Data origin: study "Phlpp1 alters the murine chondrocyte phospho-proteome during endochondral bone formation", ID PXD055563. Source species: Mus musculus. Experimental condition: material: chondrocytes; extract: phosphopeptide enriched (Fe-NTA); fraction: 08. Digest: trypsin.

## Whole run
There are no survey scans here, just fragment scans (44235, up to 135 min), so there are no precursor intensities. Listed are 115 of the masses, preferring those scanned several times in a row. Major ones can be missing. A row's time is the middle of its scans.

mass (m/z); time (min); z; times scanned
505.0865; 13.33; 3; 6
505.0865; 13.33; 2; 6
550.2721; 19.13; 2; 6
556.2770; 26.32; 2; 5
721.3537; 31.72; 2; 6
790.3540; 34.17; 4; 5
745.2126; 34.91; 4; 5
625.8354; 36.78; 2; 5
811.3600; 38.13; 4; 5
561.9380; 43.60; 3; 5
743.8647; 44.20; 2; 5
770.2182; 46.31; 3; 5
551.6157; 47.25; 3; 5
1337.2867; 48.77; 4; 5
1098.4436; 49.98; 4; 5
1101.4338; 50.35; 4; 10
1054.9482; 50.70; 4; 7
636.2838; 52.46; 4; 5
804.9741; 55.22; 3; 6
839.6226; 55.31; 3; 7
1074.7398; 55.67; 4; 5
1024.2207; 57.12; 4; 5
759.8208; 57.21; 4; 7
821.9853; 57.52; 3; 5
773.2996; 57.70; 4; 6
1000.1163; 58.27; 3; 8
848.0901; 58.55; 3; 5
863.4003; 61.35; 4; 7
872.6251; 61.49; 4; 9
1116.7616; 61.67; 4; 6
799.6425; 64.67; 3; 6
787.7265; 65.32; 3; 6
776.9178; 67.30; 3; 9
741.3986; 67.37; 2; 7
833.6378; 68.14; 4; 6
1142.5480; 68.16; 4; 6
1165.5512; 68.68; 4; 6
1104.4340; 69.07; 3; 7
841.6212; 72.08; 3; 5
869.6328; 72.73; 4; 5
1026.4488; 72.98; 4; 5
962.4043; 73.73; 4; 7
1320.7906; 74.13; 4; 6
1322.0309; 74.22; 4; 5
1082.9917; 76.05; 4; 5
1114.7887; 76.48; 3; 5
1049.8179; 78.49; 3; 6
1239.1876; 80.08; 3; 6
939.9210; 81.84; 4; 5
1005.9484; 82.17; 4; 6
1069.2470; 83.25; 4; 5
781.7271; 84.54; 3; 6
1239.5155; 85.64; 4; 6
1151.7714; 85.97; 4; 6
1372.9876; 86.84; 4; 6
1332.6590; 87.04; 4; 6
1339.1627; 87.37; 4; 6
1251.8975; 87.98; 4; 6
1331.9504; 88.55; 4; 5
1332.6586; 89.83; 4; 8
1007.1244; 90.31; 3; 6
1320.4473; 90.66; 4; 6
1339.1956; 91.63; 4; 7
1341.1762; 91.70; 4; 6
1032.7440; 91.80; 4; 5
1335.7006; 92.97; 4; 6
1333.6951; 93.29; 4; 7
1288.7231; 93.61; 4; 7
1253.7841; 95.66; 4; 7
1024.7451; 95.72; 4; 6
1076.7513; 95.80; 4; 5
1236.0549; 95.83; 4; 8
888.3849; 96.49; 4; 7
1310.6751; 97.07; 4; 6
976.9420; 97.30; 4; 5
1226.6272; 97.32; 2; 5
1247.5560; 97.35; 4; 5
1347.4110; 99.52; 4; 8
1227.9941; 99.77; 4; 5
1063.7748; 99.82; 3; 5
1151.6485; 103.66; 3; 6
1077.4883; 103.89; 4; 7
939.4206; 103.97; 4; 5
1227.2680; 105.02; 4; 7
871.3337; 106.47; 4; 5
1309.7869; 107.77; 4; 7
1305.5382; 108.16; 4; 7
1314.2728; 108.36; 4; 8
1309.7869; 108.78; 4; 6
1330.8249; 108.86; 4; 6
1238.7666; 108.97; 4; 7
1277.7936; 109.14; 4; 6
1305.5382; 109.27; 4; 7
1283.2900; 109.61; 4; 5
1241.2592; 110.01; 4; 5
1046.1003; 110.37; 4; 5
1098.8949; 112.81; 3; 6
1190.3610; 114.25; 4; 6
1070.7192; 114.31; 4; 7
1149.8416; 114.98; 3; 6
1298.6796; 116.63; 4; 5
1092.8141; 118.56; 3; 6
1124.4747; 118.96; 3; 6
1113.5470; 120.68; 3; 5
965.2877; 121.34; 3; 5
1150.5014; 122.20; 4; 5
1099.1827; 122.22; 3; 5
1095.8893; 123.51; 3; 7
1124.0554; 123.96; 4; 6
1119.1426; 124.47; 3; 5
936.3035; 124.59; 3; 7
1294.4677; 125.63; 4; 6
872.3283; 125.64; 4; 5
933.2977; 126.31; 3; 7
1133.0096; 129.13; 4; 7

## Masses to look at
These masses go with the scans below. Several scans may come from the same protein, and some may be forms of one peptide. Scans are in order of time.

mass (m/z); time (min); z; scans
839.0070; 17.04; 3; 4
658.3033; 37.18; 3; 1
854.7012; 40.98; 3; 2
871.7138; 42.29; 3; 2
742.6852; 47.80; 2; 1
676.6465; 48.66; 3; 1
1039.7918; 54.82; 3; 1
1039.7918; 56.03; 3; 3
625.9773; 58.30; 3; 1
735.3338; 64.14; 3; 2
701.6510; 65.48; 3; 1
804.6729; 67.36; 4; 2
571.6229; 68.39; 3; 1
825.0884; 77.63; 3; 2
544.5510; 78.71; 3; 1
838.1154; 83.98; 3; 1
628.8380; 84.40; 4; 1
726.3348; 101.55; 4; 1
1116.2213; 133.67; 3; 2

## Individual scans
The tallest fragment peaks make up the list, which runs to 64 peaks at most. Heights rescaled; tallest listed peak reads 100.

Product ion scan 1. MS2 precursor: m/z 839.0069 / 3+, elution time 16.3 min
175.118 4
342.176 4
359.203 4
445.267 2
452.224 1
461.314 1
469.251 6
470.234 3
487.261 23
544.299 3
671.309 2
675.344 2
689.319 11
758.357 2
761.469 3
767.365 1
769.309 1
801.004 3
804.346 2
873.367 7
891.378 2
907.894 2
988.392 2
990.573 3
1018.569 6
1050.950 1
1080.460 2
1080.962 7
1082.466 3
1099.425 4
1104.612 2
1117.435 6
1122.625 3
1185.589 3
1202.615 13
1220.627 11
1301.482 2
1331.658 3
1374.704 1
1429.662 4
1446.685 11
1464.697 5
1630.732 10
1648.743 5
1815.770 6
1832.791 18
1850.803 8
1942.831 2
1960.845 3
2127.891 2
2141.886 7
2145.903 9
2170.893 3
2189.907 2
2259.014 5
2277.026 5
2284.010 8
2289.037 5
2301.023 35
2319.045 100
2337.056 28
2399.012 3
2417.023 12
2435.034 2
Ions assigned: 175.118: y1, 359.203: y3, 487.261: y4, 689.319: y6, 804.346: y7, 461.314: b1, 761.469: b4, 445.267: b5(2+), 1018.569: b6, 342.176: y3-NH3, 469.251: y4-H2O, 470.234: y4-NH3, 671.309: y6-H2O, 873.367: y8-H3PO4, 988.392: y9-H3PO4, 1117.435: y10-H3PO4, 544.299: b7-H3PO4(2+), 1202.615: b8-H3PO4, 1331.658: b9-H3PO4, 1446.685: b10-H3PO4, 990.573: a6
Shortlist:
  (+304.21)-RSGRQES(+79.97)DEDS(+79.97)DSDQPSR 95%
Protein: RNA polymerase-associated protein CTR9 homolog (Ctr9, Q62018)

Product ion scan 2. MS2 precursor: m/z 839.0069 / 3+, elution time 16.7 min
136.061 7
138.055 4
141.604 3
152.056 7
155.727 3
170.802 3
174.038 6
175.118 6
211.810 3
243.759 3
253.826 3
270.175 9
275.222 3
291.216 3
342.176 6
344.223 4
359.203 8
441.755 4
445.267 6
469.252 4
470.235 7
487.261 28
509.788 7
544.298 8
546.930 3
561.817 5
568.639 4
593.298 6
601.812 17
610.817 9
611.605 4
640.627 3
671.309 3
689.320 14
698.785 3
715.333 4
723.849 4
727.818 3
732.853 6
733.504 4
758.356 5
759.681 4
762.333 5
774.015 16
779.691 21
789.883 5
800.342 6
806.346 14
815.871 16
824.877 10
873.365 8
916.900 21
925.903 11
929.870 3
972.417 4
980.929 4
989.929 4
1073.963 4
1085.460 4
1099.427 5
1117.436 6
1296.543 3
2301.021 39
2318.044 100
Same precursor as scan 1 and at about the same time. Shared peaks include that scan's b5(2+), y1, y3, y4 and y6.
Ions assigned: 175.118: y1, 359.203: y3, 487.261: y4, 689.320: y6, 445.267: b5(2+), 509.788: b6(2+), 342.176: y3-NH3, 469.252: y4-H2O, 470.235: y4-NH3, 671.309: y6-H2O, 873.365: y8-H3PO4, 1117.436: y10-H3PO4, 544.298: b7-H3PO4(2+), 601.812: b8-H3PO4(2+), 723.849: b10-H3PO4(2+), 806.346: precursor-H3PO4(3+)
Shortlist:
  (+304.21)-RSGRQES(+79.97)DEDS(+79.97)DSDQPSR 80%
  (+304.21)-RSGRQES(+79.97)DEDSDS(+79.97)DQPSR 20%
Protein: RNA polymerase-associated protein CTR9 homolog (Ctr9, Q62018)

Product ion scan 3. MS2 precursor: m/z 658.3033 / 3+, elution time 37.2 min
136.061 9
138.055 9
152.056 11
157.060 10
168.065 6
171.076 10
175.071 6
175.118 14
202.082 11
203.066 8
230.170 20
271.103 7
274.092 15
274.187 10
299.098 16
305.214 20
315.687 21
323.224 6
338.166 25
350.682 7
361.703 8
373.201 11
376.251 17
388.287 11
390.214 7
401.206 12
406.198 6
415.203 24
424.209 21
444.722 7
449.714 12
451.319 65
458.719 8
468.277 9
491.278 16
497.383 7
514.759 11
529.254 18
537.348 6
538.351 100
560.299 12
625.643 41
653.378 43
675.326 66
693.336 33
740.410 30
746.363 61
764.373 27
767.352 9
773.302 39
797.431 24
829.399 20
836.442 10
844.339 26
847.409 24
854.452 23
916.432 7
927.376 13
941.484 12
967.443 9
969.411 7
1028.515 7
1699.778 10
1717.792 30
Ions assigned: 451.319: y1, 538.351: y2, 653.378: y3, 740.410: y4, 797.431: y5, 854.452: y6, 941.484: y7, 1028.515: y8, 514.759: y8(2+), 376.251: b1, 491.278: b2, 773.302: b4, 844.339: b5, 361.703: y4-H2O(2+), 390.214: y5-H2O(2+), 836.442: y6-H2O, 560.299: b3-H3PO4, 675.326: b4-H3PO4, 746.363: b5-H3PO4, 847.409: b6-H3PO4, 927.376: b6-H2O, 625.643: precursor-H3PO4(3+), 157.060: int SS-H2O, 175.071: int SS, 202.082: int SGG, 203.066: int SD, 305.214: tag ion
Shortlist:
  (+304.21)-ADS(+79.97)DATSSGGSDSK(+304.21) 99%
Protein: Mediator of RNA polymerase II transcription subunit 26 (Med26, Q7TN02)

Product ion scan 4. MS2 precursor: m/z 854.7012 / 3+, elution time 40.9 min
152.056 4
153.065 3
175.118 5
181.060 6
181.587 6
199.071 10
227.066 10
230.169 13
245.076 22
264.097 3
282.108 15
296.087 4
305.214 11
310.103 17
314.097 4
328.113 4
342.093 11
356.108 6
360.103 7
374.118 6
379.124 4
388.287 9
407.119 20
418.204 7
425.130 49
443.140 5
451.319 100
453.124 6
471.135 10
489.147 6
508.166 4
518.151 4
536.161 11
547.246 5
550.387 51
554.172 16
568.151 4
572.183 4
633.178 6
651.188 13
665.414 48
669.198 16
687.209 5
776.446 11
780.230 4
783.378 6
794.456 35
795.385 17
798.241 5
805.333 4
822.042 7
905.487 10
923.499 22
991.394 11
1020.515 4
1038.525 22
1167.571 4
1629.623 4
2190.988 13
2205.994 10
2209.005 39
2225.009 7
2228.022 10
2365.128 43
Ions assigned: 175.118: y1, 418.204: y4, 547.246: y5, 805.333: y7, 991.394: y9, 822.042: precursor-H3PO4(3+), 305.214: tag ion
Shortlist:
  (+304.21)-K(+304.21)GS(+79.97)GS(+79.97)EQEGEEEEGGER 90%
Protein: RNA polymerase-associated protein CTR9 homolog (Ctr9, Q62018)

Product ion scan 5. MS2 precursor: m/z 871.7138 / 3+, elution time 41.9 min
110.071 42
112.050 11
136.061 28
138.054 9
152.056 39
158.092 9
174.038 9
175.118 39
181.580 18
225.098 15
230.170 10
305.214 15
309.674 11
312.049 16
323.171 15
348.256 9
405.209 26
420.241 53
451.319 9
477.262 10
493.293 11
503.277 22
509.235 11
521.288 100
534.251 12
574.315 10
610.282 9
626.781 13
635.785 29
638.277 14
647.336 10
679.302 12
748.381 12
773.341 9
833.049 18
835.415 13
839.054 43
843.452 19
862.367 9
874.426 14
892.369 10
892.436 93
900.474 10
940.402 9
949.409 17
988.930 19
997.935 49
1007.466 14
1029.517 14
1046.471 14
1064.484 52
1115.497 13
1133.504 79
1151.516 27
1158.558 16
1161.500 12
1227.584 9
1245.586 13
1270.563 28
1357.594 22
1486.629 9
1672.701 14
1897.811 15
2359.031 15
Ions assigned: 175.118: y1, 405.209: y3, 534.251: y4, 647.336: y5, 748.381: y6, 835.415: y7, 892.436: y8, 1007.466: y9, 1064.484: y10, 420.241: b1, 521.288: b2, 843.452: b5, 900.474: b6, 1029.517: b7, 1158.558: b8, 1245.586: b9, 158.092: y1-NH3, 874.426: y8-H2O, 1046.471: y10-H2O, 1133.504: y11-H3PO4, 1270.563: y12-H3PO4, 635.785: y12-H3PO4(2+), 1357.594: y13-H3PO4, 679.302: y13-H3PO4(2+), 1486.629: y14-H3PO4, 1672.701: y16-H3PO4, 1897.811: y18-H3PO4, 949.409: y18-H3PO4(2+), 997.935: y19-H3PO4(2+), 503.277: b2-H2O, 1227.584: b9-H2O, 493.293: a2, 839.054: precursor-H3PO4(3+), 225.098: int SH, 323.171: int PPQ, 509.235: int PPQGE, 638.277: int PPQGEE, 110.071: imm. H, 305.214: tag ion
Shortlist:
  (+304.21)-DTPPQGEESHS(+79.97)GDGSTLETER 99%
Protein: Condensin complex subunit 2 (Ncaph, Q8C156)

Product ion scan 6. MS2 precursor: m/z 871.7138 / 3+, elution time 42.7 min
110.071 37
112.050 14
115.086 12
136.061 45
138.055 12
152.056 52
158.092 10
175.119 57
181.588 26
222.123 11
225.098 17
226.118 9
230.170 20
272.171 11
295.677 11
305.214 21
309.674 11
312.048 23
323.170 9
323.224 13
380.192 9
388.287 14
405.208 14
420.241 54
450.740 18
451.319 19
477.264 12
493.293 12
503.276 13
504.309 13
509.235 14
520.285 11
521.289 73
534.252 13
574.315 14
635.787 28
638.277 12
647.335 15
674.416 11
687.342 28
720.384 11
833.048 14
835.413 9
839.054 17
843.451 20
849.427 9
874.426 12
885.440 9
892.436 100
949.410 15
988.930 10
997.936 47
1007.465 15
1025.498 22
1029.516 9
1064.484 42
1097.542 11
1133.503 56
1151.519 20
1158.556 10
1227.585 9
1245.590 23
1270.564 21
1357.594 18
The same precursor as scan 5. Recurring here: scan 5's y1, y3, y4, y5, y7, y8, y9 and y10.
Ions assigned: 175.119: y1, 405.208: y3, 534.252: y4, 647.335: y5, 835.413: y7, 892.436: y8, 1007.465: y9, 1064.484: y10, 420.241: b1, 521.289: b2, 843.451: b5, 1029.516: b7, 1158.556: b8, 1245.590: b9, 158.092: y1-NH3, 874.426: y8-H2O, 1133.503: y11-H3PO4, 1270.564: y12-H3PO4, 635.787: y12-H3PO4(2+), 1357.594: y13-H3PO4, 949.410: y18-H3PO4(2+), 997.936: y19-H3PO4(2+), 503.276: b2-H2O, 1227.585: b9-H2O, 493.293: a2, 839.054: precursor-H3PO4(3+), 225.098: int SH, 226.118: int PQ, 323.170: int PPQ, 380.192: int PPQG, 509.235: int PPQGE, 638.277: int PPQGEE, 110.071: imm. H, 305.214: tag ion
Shortlist:
  (+304.21)-DTPPQGEESHS(+79.97)GDGSTLETER 99%
Protein: Condensin complex subunit 2 (Ncaph, Q8C156)

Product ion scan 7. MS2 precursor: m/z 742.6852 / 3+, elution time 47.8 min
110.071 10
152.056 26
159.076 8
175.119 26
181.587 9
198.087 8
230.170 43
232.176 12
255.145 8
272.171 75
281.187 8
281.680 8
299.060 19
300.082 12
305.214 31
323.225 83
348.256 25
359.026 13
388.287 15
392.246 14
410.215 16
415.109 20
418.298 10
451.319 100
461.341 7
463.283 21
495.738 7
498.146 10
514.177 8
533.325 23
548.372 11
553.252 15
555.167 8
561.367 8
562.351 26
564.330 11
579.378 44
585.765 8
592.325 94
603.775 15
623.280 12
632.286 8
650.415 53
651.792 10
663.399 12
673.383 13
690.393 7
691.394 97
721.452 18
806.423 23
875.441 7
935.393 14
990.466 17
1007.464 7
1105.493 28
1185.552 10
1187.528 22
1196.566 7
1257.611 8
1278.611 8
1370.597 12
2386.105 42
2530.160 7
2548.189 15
Ions assigned: 451.319: y1, 579.378: y2, 650.415: y3, 721.452: y4, 392.246: b1, 463.283: b2, 592.325: b3, 691.394: b4, 806.423: b5, 561.367: y2-H2O, 562.351: y2-NH3, 281.680: y2-NH3(2+), 673.383: b4-H2O, 875.441: b6-H3PO4, 990.466: b7-H3PO4, 1105.493: b8-H3PO4, 564.330: a3, 663.399: a4, 159.076: int TG, 305.214: tag ion
Shortlist:
  (+304.21)-SAEVDS(+79.97)DDTGGSAAQK(+304.21) 99%
Protein: Kinesin-1 heavy chain (Kif5b, Q61768)

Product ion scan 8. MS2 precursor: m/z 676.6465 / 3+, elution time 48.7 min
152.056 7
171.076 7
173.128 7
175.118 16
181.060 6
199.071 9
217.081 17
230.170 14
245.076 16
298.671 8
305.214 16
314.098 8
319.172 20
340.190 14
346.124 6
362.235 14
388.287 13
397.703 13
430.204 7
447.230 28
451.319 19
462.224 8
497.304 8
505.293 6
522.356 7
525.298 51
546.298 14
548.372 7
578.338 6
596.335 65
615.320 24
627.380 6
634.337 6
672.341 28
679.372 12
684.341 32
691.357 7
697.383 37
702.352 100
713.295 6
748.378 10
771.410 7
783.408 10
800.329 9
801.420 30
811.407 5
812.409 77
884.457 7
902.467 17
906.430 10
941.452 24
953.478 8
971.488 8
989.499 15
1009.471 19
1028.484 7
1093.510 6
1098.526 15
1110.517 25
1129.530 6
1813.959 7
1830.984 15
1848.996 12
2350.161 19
Ions assigned: 175.118: y1, 319.172: y3, 447.230: y4, 546.298: y5, 713.295: y6, 800.329: y7, 362.235: b1, 525.298: b2, 596.335: b3, 697.383: b4, 812.409: b5, 941.452: b6, 1028.484: b7, 1129.530: b8, 430.204: y4-NH3, 615.320: y6-H3PO4, 702.352: y7-H3PO4, 801.420: y8-H3PO4, 902.467: y9-H3PO4, 989.499: y10-H3PO4, 679.372: b4-H2O, 497.304: a2, 199.071: int TD-H2O, 217.081: int TD, 245.076: int DE, 346.124: int TDE, 305.214: tag ion
Shortlist:
  (+304.21)-GYATDESTVSS(+79.97)VQGSR 99%
Protein: RNA-binding protein FXR1 (Fxr1, Q61584)

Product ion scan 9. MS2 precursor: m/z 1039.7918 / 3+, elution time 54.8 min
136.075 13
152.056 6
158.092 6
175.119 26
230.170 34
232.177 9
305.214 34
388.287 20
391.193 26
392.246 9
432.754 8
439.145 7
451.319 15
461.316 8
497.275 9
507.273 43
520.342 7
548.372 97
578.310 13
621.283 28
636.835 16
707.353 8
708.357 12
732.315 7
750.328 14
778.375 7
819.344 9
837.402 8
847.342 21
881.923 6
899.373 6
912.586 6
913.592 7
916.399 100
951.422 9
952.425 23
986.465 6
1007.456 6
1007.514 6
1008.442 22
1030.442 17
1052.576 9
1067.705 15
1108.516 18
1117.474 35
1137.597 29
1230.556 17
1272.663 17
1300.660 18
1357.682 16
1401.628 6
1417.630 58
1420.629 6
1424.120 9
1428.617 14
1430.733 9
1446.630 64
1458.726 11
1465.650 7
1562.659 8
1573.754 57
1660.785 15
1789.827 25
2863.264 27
Ions assigned: 175.119: y1, 391.193: y3, 621.283: y5, 750.328: y6, 461.316: b1, 497.275: b6(2+), 1137.597: b8, 1300.660: b9, 1357.682: b10, 1458.726: b11, 158.092: y1-NH3, 732.315: y6-H2O, 819.344: y7-H3PO4, 916.399: y8-H3PO4, 1030.442: y9-H3PO4, 1117.474: y10-H3PO4, 1230.556: y11-H3PO4, 1446.630: y13-H3PO4, 778.375: b12-NH3(2+), 986.465: b16-NH3(2+), 1272.663: a9, 1430.733: a11, 136.075: imm. Y, 305.214: tag ion
Shortlist:
  (+304.21)-RGPNYTSGYGTNSELSNPS(+79.97)ETESER at M+1 90%
Protein: RNA-binding protein FXR1 (Fxr1, Q61584)

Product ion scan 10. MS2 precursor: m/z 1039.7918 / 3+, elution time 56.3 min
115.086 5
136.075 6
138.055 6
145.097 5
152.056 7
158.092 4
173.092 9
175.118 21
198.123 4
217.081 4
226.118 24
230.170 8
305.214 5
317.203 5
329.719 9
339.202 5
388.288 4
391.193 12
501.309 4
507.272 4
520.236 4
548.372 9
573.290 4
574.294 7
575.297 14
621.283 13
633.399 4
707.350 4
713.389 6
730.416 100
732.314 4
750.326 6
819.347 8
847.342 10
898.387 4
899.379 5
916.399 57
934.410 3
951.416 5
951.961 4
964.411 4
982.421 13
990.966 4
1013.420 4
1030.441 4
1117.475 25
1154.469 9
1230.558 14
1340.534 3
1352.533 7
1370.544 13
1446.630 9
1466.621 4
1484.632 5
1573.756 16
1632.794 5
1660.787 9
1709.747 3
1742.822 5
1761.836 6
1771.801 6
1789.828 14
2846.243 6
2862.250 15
Ions assigned: 175.118: y1, 391.193: y3, 520.236: y4, 621.283: y5, 750.326: y6, 158.092: y1-NH3, 732.314: y6-H2O, 819.347: y7-H3PO4, 916.399: y8-H3PO4, 1030.441: y9-H3PO4, 1117.475: y10-H3PO4, 1230.558: y11-H3PO4, 1446.630: y13-H3PO4, 501.309: b2-NH3, 136.075: imm. Y, 305.214: tag ion
Shortlist:
  (+304.21)-RGPNYTSGYGTNSELSNPS(+79.97)ETESER at M+1 85%
Protein: RNA-binding protein FXR1 (Fxr1, Q61584)

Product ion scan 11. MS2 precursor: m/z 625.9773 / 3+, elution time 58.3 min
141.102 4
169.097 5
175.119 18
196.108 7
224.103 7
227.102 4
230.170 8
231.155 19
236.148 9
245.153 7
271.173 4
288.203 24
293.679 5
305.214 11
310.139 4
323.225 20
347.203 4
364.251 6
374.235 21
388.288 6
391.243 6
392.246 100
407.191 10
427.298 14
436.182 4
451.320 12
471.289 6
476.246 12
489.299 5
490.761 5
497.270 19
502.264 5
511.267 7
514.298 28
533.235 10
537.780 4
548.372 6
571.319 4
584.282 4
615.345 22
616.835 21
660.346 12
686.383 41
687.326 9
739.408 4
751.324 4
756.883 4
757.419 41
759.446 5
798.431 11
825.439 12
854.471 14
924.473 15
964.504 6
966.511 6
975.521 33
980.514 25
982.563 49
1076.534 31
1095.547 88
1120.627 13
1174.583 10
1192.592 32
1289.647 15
Ions assigned: 175.119: y1, 288.203: y2, 514.298: y4, 615.345: y5, 686.383: y6, 757.419: y7, 854.471: y8, 392.246: b1, 489.299: b2, 798.431: b5, 271.173: y2-NH3, 497.270: y4-NH3, 739.408: y7-H2O, 980.514: y10-H3PO4, 490.761: y10-H3PO4(2+), 1095.547: y11-H3PO4, 1192.592: y12-H3PO4, 1289.647: y13-H3PO4, 471.289: b2-H2O, 924.473: b7-H3PO4, 364.251: a1, 141.102: int PA-CO, 169.097: int PA, 227.102: int PE, 310.139: int PPD, 407.191: int PPPD, 305.214: tag ion
Shortlist:
  (+304.21)-SPPPDGS(+79.97)PAATPEIR 99%
Protein: Myc box-dependent-interacting protein 1 (Bin1, O08539)

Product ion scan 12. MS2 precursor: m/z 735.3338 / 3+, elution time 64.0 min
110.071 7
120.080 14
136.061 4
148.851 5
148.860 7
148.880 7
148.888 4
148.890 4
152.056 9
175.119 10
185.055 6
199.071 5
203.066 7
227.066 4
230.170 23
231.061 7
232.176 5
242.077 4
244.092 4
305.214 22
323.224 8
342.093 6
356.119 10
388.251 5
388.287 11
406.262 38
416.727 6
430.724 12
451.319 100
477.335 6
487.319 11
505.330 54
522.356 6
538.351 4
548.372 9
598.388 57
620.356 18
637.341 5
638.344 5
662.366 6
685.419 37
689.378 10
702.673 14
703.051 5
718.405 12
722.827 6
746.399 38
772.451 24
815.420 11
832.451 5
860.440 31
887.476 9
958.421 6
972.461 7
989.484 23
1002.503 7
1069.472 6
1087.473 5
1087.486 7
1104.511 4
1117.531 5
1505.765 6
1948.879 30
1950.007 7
Ions assigned: 451.319: y1, 598.388: y2, 685.419: y3, 772.451: y4, 887.476: y5, 1002.503: y6, 1117.531: y7, 406.262: b1, 505.330: b2, 620.356: b3, 958.421: b6, 487.319: b2-H2O, 689.378: b4-H3PO4, 746.399: b5-H3PO4, 860.440: b6-H3PO4, 989.484: b7-H3PO4, 1104.511: b8-H3PO4, 477.335: a2, 702.673: precursor-H3PO4(3+), 185.055: int DS-H2O, 203.066: int DS, 231.061: int DD, 244.092: int NE, 120.080: imm. F, 305.214: tag ion
Shortlist:
  (+304.21)-TVDS(+79.97)GNEDDDSSFK(+304.21) 99%
Protein: Eukaryotic translation initiation factor 5B (Eif5b, Q05D44)

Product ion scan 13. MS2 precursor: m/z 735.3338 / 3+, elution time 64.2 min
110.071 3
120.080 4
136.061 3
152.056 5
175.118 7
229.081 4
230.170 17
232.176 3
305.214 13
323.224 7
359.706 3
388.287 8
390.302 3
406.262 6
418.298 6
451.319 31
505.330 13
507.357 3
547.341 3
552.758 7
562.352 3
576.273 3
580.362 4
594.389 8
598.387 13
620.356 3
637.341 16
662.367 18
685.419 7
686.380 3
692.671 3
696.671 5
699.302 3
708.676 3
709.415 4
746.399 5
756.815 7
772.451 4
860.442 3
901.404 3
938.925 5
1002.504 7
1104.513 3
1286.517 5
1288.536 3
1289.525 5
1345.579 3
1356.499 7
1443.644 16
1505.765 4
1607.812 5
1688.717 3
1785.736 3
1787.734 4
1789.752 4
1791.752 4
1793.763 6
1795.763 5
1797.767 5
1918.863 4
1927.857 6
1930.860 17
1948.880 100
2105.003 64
The same precursor as scan 12 and at about the same time. Recurring here: scan 12's b1, b2, b3, y1, y2, y3, y4 and y6.
Ions assigned: 451.319: y1, 598.387: y2, 685.419: y3, 772.451: y4, 1002.504: y6, 406.262: b1, 505.330: b2, 620.356: b3, 746.399: b5-H3PO4, 860.442: b6-H3PO4, 1104.513: b8-H3PO4, 120.080: imm. F, 305.214: tag ion
Shortlist:
  (+304.21)-TVDS(+79.97)GNEDDDSSFK(+304.21) 99%
Protein: Eukaryotic translation initiation factor 5B (Eif5b, Q05D44)

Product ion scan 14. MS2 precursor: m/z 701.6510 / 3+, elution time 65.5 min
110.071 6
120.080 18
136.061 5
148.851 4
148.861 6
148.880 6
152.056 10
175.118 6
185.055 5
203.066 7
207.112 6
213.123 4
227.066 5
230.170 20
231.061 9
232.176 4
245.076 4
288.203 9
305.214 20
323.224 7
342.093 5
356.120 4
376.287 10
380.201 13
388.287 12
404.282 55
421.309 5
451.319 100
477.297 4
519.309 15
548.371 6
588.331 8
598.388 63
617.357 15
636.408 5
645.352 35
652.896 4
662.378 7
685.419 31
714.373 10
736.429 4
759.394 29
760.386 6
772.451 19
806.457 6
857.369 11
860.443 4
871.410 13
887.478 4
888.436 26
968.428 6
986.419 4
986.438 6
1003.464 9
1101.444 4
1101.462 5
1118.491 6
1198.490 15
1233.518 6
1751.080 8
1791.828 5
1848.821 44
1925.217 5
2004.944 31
Compared with scan 12, the neutral mass is about 101.05 Da lighter. The peaks in common include that scan's y1, y2, y3, y4 and y5. Moved by the same mass: scan 12's b2 to 404.282 (b1 here), b3 to 519.309 (b2 here), b6 to 857.369 (b5 here).
Ions assigned: 451.319: y1, 598.388: y2, 685.419: y3, 772.451: y4, 887.478: y5, 404.282: b1, 519.309: b2, 857.369: b5, 986.419: b6, 1101.444: b7, 588.331: b3-H3PO4, 645.352: b4-H3PO4, 759.394: b5-H3PO4, 888.436: b6-H3PO4, 1003.464: b7-H3PO4, 1118.491: b8-H3PO4, 1233.518: b9-H3PO4, 376.287: a1, 185.055: int DS-H2O, 203.066: int DS, 227.066: int ED-H2O, 231.061: int DD, 245.076: int ED, 120.080: imm. F, 305.214: tag ion
Shortlist:
  (+304.21)-VDS(+79.97)GNEDDDSSFK(+304.21) 99%
Protein: Eukaryotic translation initiation factor 5B (Eif5b, Q05D44)

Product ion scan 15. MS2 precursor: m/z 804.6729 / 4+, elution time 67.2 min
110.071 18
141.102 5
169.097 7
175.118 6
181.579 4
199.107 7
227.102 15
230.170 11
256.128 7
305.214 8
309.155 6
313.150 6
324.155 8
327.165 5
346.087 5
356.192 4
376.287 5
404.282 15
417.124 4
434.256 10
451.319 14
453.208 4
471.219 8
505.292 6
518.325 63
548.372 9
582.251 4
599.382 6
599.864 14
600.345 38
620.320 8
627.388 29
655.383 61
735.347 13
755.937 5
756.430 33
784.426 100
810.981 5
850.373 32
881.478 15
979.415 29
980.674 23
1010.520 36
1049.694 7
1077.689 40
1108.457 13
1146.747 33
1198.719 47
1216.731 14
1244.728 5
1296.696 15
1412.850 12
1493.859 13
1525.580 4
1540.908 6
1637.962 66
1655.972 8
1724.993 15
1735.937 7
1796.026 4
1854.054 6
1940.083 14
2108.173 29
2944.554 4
Ions assigned: 175.118: y1, 600.345: y5, 1296.696: y8, 1735.937: y13, 404.282: b1, 518.325: b2, 655.383: b3, 784.426: b4, 881.478: b5, 1010.520: b6, 1198.719: y8-H3PO4, 599.864: y8-H3PO4(2+), 1412.850: y10-H3PO4, 1540.908: y12-H3PO4, 1637.962: y13-H3PO4, 1724.993: y14-H3PO4, 1796.026: y15-H3PO4, 1940.083: y17-H3PO4, 2108.173: y19-H3PO4, 376.287: a1, 627.388: a3, 756.430: a4, 141.102: int PA-CO, 169.097: int PA, 199.107: int EP-CO, 227.102: int EP, 256.128: int PAS, 313.150: int PSQ, 324.155: int PEP, 327.165: int PGAT, 471.219: int PASGAS, 110.071: imm. H, 305.214: tag ion
Shortlist:
  (+304.21)-VNHEPEPASGASPGATIPK(+304.21)S(+79.97)PSQLR 99%
Protein: Myc box-dependent-interacting protein 1 (Bin1, O08539)

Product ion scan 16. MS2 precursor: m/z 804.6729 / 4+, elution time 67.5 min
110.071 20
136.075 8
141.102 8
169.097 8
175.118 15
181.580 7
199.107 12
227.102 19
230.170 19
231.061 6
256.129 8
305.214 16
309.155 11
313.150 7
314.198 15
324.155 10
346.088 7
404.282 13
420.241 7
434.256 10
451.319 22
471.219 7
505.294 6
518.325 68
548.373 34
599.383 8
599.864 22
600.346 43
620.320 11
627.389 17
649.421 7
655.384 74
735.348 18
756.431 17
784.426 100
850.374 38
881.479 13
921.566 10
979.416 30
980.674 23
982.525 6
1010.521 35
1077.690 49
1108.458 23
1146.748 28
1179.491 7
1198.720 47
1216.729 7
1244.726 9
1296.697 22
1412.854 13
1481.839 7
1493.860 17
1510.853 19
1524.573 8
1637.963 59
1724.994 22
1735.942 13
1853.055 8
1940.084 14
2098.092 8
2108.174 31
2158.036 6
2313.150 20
The same precursor as scan 15 and at about the same time. Recurring here: scan 15's b3, b4, b5, b6, y1, y5, y8 and y13.
Ions assigned: 175.118: y1, 600.346: y5, 1296.697: y8, 1735.942: y13, 404.282: b1, 518.325: b2, 655.384: b3, 784.426: b4, 881.479: b5, 1010.521: b6, 1198.720: y8-H3PO4, 599.864: y8-H3PO4(2+), 1412.854: y10-H3PO4, 1637.963: y13-H3PO4, 1724.994: y14-H3PO4, 1853.055: y16-H3PO4, 1940.084: y17-H3PO4, 2108.174: y19-H3PO4, 627.389: a3, 756.431: a4, 982.525: a6, 141.102: int PA-CO, 169.097: int PA, 199.107: int EP-CO, 227.102: int EP, 256.129: int PAS, 313.150: int PSQ, 324.155: int PEP, 471.219: int PASGAS, 110.071: imm. H, 305.214: tag ion
Shortlist:
  (+304.21)-VNHEPEPASGASPGATIPK(+304.21)S(+79.97)PSQLR 99%
Protein: Myc box-dependent-interacting protein 1 (Bin1, O08539)

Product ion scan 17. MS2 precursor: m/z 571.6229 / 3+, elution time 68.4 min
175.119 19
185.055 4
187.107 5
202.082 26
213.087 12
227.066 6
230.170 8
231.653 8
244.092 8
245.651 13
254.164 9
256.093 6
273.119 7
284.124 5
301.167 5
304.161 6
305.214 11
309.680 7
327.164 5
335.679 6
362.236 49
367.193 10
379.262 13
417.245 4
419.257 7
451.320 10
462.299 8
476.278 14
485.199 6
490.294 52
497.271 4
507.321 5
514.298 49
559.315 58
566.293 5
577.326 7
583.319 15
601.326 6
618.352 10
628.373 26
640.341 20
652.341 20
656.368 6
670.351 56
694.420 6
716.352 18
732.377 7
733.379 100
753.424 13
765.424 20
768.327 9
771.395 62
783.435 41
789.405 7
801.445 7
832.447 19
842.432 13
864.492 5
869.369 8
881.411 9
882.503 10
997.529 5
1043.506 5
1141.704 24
Ions assigned: 175.119: y1, 304.161: y2, 417.245: y3, 514.298: y4, 768.327: y6, 881.411: y7, 362.236: b1, 490.294: b2, 618.352: b3, 733.379: b4, 832.447: b5, 497.271: y4-NH3, 583.319: y5-H3PO4, 670.351: y6-H3PO4, 335.679: y6-H3PO4(2+), 783.435: y7-H3PO4, 882.503: y8-H3PO4, 997.529: y9-H3PO4, 601.326: b3-NH3, 716.352: b4-NH3, 462.299: a2, 244.092: int QD, 305.214: tag ion
Shortlist:
  (+304.21)-GQQDVLSS(+79.97)PLER 85%
  (+304.21)-GQQDVLS(+79.97)SPLER 15%
Protein: Condensin complex subunit 2 (Ncaph, Q8C156)

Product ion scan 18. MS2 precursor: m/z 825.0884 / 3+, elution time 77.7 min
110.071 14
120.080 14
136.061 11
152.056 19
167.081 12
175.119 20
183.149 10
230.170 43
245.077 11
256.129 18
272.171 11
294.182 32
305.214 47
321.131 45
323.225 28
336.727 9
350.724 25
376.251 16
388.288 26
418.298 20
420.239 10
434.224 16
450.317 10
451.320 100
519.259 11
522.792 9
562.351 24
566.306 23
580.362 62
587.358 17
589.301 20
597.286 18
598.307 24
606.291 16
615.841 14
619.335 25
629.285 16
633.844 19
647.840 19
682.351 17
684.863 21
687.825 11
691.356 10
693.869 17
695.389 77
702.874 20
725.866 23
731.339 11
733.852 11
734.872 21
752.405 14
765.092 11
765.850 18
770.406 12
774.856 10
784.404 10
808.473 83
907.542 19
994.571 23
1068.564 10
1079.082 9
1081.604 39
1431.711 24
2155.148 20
Ions assigned: 451.320: y1, 580.362: y2, 695.389: y3, 808.473: y4, 907.542: y5, 994.571: y6, 1081.604: y7, 562.351: y2-H2O, 587.358: b3-H3PO4, 294.182: b3-H3PO4(2+), 350.724: b4-H3PO4(2+), 434.224: b5-H2O(2+), 598.307: b9-H3PO4(2+), 647.840: b10-H3PO4(2+), 687.825: b10-H2O(2+), 691.356: b11-H3PO4(2+), 731.339: b11-H2O(2+), 734.872: b12-H3PO4(2+), 774.856: b12-H2O(2+), 784.404: b13-H3PO4(2+), 245.077: int DE, 305.214: tag ion
Shortlist:
  (+304.21)-RGS(+79.97)ISSM(+15.99)SSVSSVLDEK(+304.21) 95%
Protein: Rabenosyn-5 (Rbsn, Q80Y56)

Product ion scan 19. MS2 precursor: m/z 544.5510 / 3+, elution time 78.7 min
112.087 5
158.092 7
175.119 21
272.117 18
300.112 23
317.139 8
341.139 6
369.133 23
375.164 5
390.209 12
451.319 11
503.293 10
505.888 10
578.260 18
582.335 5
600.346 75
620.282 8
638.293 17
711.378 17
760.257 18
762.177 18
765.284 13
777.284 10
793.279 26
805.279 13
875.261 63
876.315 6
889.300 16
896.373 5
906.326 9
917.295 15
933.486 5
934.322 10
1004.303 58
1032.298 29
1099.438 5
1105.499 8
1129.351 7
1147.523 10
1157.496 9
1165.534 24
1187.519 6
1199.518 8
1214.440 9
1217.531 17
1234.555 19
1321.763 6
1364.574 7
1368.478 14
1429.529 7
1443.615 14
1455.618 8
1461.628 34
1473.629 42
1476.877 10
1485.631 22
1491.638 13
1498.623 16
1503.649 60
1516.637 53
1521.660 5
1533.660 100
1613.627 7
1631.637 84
Ions assigned: no ion series assigned
Shortlist: unidentified

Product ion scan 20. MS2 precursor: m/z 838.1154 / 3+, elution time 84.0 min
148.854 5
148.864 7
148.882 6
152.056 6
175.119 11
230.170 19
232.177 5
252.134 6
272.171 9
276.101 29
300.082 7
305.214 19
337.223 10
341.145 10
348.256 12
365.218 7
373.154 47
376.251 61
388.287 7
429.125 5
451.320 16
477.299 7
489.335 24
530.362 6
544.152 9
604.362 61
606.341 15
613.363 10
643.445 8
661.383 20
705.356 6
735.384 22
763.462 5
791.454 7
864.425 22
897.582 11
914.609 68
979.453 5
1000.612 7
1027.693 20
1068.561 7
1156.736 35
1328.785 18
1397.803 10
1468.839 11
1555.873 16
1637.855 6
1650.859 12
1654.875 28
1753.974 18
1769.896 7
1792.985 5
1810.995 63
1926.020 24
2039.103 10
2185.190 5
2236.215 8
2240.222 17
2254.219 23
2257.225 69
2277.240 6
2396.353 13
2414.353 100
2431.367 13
Ions assigned: 175.119: y1, 272.171: y2, 914.609: y5, 1027.693: y6, 1156.736: y7, 1328.785: y9, 376.251: b1, 489.335: b2, 604.362: b3, 661.383: b4, 897.582: y5-NH3, 1397.803: y10-H2O, 1468.839: y11-H2O, 1555.873: y12-H2O, 1753.974: y14-H3PO4, 1810.995: y15-H3PO4, 1926.020: y16-H3PO4, 2039.103: y17-H3PO4, 2240.222: b17-H3PO4, 348.256: a1, 530.362: int PK(+304.21), 643.445: int IPK(+304.21), 305.214: tag ion
Shortlist:
  (+304.21)-AIN(+0.98)GPT(+79.97)SASGDEIPK(+304.21)LPR 90%
Protein: RNA-binding protein FXR1 (Fxr1, Q61584)

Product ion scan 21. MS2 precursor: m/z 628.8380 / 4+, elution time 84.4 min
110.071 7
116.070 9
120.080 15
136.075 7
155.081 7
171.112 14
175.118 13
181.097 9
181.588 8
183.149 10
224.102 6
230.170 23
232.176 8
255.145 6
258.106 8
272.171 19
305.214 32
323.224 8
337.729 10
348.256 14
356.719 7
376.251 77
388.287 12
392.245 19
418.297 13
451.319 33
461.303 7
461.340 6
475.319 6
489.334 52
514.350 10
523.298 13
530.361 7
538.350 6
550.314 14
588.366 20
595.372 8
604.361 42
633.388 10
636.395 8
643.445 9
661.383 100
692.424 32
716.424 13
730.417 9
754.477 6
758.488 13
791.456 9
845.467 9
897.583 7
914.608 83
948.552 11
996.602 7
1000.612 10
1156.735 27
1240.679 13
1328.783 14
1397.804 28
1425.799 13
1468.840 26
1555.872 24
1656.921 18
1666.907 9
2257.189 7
The same neutral mass as scan 20, in a different charge state and at about the same time. Shared peaks include scan 20's b2, b3, b4, y1, y2, y5, y7 and y9.
Ions assigned: 175.118: y1, 272.171: y2, 914.608: y5, 514.350: y6(2+), 1156.735: y7, 1328.783: y9, 376.251: b1, 489.334: b2, 604.361: b3, 661.383: b4, 255.145: y2-NH3, 897.583: y5-NH3, 1397.804: y10-H2O, 1468.840: y11-H2O, 1555.872: y12-H2O, 1656.921: y13-H3PO4, 348.256: a1, 461.340: a2, 633.388: a4, 155.081: int GP, 530.361: int PK(+304.21), 643.445: int IPK(+304.21), 305.214: tag ion
Shortlist:
  (+304.21)-AIN(+0.98)GPT(+79.97)SASGDEIPK(+304.21)LPR 90%
Protein: RNA-binding protein FXR1 (Fxr1, Q61584)

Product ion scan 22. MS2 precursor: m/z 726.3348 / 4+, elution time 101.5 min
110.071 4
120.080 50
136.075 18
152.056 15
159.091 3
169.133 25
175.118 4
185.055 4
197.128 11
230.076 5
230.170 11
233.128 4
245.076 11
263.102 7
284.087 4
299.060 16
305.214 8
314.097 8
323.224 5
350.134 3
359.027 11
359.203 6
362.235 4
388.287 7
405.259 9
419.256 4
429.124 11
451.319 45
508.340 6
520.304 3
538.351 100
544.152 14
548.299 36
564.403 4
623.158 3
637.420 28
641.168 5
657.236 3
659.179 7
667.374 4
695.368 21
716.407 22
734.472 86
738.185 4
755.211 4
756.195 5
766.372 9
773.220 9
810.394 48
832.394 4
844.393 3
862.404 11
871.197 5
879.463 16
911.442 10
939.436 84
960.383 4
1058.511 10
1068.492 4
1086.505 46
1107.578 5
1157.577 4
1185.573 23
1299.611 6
Ions assigned: 451.319: y1, 538.351: y2, 637.420: y3, 734.472: y4, 362.235: b1, 419.256: b2, 548.299: b3, 695.368: b4, 810.394: b5, 939.436: b6, 1086.505: b7, 1185.573: b8, 1299.611: b9, 1068.492: b7-H2O, 520.304: a3, 667.374: a4, 911.442: a6, 1058.511: a7, 1157.577: a8, 169.133: int PV-CO, 197.128: int PV, 230.076: int ND, 245.076: int DE, 263.102: int FD, 120.080: imm. F, 305.214: tag ion
Shortlist:
  (+304.21)-GGEFDEFVNDDT(+79.97)DDDLPVSK(+304.21) 99%
Protein: RNA polymerase-associated protein CTR9 homolog (Ctr9, Q62018)

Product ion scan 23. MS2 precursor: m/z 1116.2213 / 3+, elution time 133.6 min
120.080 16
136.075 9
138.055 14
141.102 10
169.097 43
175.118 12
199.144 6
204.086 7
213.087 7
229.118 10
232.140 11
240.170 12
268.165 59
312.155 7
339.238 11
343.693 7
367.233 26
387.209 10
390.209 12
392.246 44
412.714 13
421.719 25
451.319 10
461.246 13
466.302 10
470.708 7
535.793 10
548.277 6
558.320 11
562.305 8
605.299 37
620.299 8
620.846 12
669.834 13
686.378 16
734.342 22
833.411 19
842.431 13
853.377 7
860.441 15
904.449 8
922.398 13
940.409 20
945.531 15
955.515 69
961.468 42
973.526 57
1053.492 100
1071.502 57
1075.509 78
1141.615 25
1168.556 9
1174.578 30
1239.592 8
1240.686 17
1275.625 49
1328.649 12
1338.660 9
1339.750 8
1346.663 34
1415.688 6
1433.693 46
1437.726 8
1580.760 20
Ions assigned: 175.118: y1, 232.140: y2, 390.209: y4, 461.246: y5, 548.277: y6, 605.299: y7, 734.342: y8, 833.411: y9, 904.449: y10, 961.468: y11, 1075.509: y12, 1174.578: y13, 1275.625: y14, 1346.663: y15, 1433.693: y16, 1580.760: y17, 392.246: b1, 1071.502: b7, 1168.556: b8, 1239.592: b9, 1338.660: b10, 1437.726: b11, 1328.649: y15-H2O, 1415.688: y16-H2O, 558.320: b3-H3PO4, 686.378: b4-H3PO4, 853.377: b5-H2O, 860.441: b6-H3PO4, 940.409: b6-H2O, 973.526: b7-H3PO4, 1053.492: b7-H2O, 1141.615: b9-H3PO4, 1240.686: b10-H3PO4, 1339.750: b11-H3PO4, 141.102: int PA-CO, 169.097: int PA, 199.144: int VV, 229.118: int VE, 268.165: int PAV, 367.233: int PAVV, 466.302: int PAVVV, 120.080: imm. F
Shortlist:
  (+304.21)-SPS(+79.97)QSSLPAVVVETFSATVNGAVEGSAGTGR 95%
Protein: a variant or close relative of Myc box-dependent-interacting protein 1 (Bin1, O08539)

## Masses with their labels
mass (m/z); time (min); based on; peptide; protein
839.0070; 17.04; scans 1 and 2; (+304.21)-RSGRQES(+79.97)DEDS(+79.97)DSDQPSR; Ctr9
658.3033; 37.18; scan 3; (+304.21)-ADS(+79.97)DATSSGGSDSK(+304.21); Med26
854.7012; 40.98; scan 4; (+304.21)-K(+304.21)GS(+79.97)GS(+79.97)EQEGEEEEGGER; Ctr9
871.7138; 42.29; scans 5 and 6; (+304.21)-DTPPQGEESHS(+79.97)GDGSTLETER; Ncaph
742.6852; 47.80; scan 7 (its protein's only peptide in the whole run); (+304.21)-SAEVDS(+79.97)DDTGGSAAQK(+304.21); Kif5b (rests on one peptide)
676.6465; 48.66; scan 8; (+304.21)-GYATDESTVSS(+79.97)VQGSR; Fxr1
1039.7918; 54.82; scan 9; (+304.21)-RGPNYTSGYGTNSELSNPS(+79.97)ETESER at M+1; Fxr1
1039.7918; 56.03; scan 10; (+304.21)-RGPNYTSGYGTNSELSNPS(+79.97)ETESER at M+1; Fxr1
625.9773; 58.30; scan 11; (+304.21)-SPPPDGS(+79.97)PAATPEIR; Bin1
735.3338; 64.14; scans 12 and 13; (+304.21)-TVDS(+79.97)GNEDDDSSFK(+304.21); Eif5b
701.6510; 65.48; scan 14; (+304.21)-VDS(+79.97)GNEDDDSSFK(+304.21); Eif5b
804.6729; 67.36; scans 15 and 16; (+304.21)-VNHEPEPASGASPGATIPK(+304.21)S(+79.97)PSQLR; Bin1
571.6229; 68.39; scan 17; (+304.21)-GQQDVLSS(+79.97)PLER (site uncertain); Ncaph
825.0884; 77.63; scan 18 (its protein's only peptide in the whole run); (+304.21)-RGS(+79.97)ISSM(+15.99)SSVSSVLDEK(+304.21); Rbsn (rests on one peptide)
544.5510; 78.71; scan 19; no label; -
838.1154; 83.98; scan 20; (+304.21)-AIN(+0.98)GPT(+79.97)SASGDEIPK(+304.21)LPR; Fxr1
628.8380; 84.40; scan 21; (+304.21)-AIN(+0.98)GPT(+79.97)SASGDEIPK(+304.21)LPR; Fxr1
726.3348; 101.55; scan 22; (+304.21)-GGEFDEFVNDDT(+79.97)DDDLPVSK(+304.21); Ctr9
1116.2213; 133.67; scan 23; (+304.21)-SPS(+79.97)QSSLPAVVVETFSATVNGAVEGSAGTGR; a variant or close relative of Bin1

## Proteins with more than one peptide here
- Scans 1, 2, 4 and 22: 3 peptides of RNA polymerase-associated protein CTR9 homolog (Ctr9, Q62018). These scans cover residues 914-933, 939-955 and 1073-1090 of its 1173 residues.
- Scans 5, 6 and 17: 2 peptides of Condensin complex subunit 2 (Ncaph, Q8C156). These scans cover residues 18-29 and 181-201 of its 731 residues.
- Scans 8, 9, 10, 20 and 21: 3 peptides of RNA-binding protein FXR1 (Fxr1, Q61584). These scans cover residues 395-410, 420-444 and 635-652 of its 677 residues.
- Scans 11, 15, 16 and 23: 3 peptides of Myc box-dependent-interacting protein 1 (Bin1, O08539) or of its close relatives.
- Scans 12, 13 and 14: 2 peptides of Eukaryotic translation initiation factor 5B (Eif5b, Q05D44). These scans cover residues 212-225 of its 1216 residues.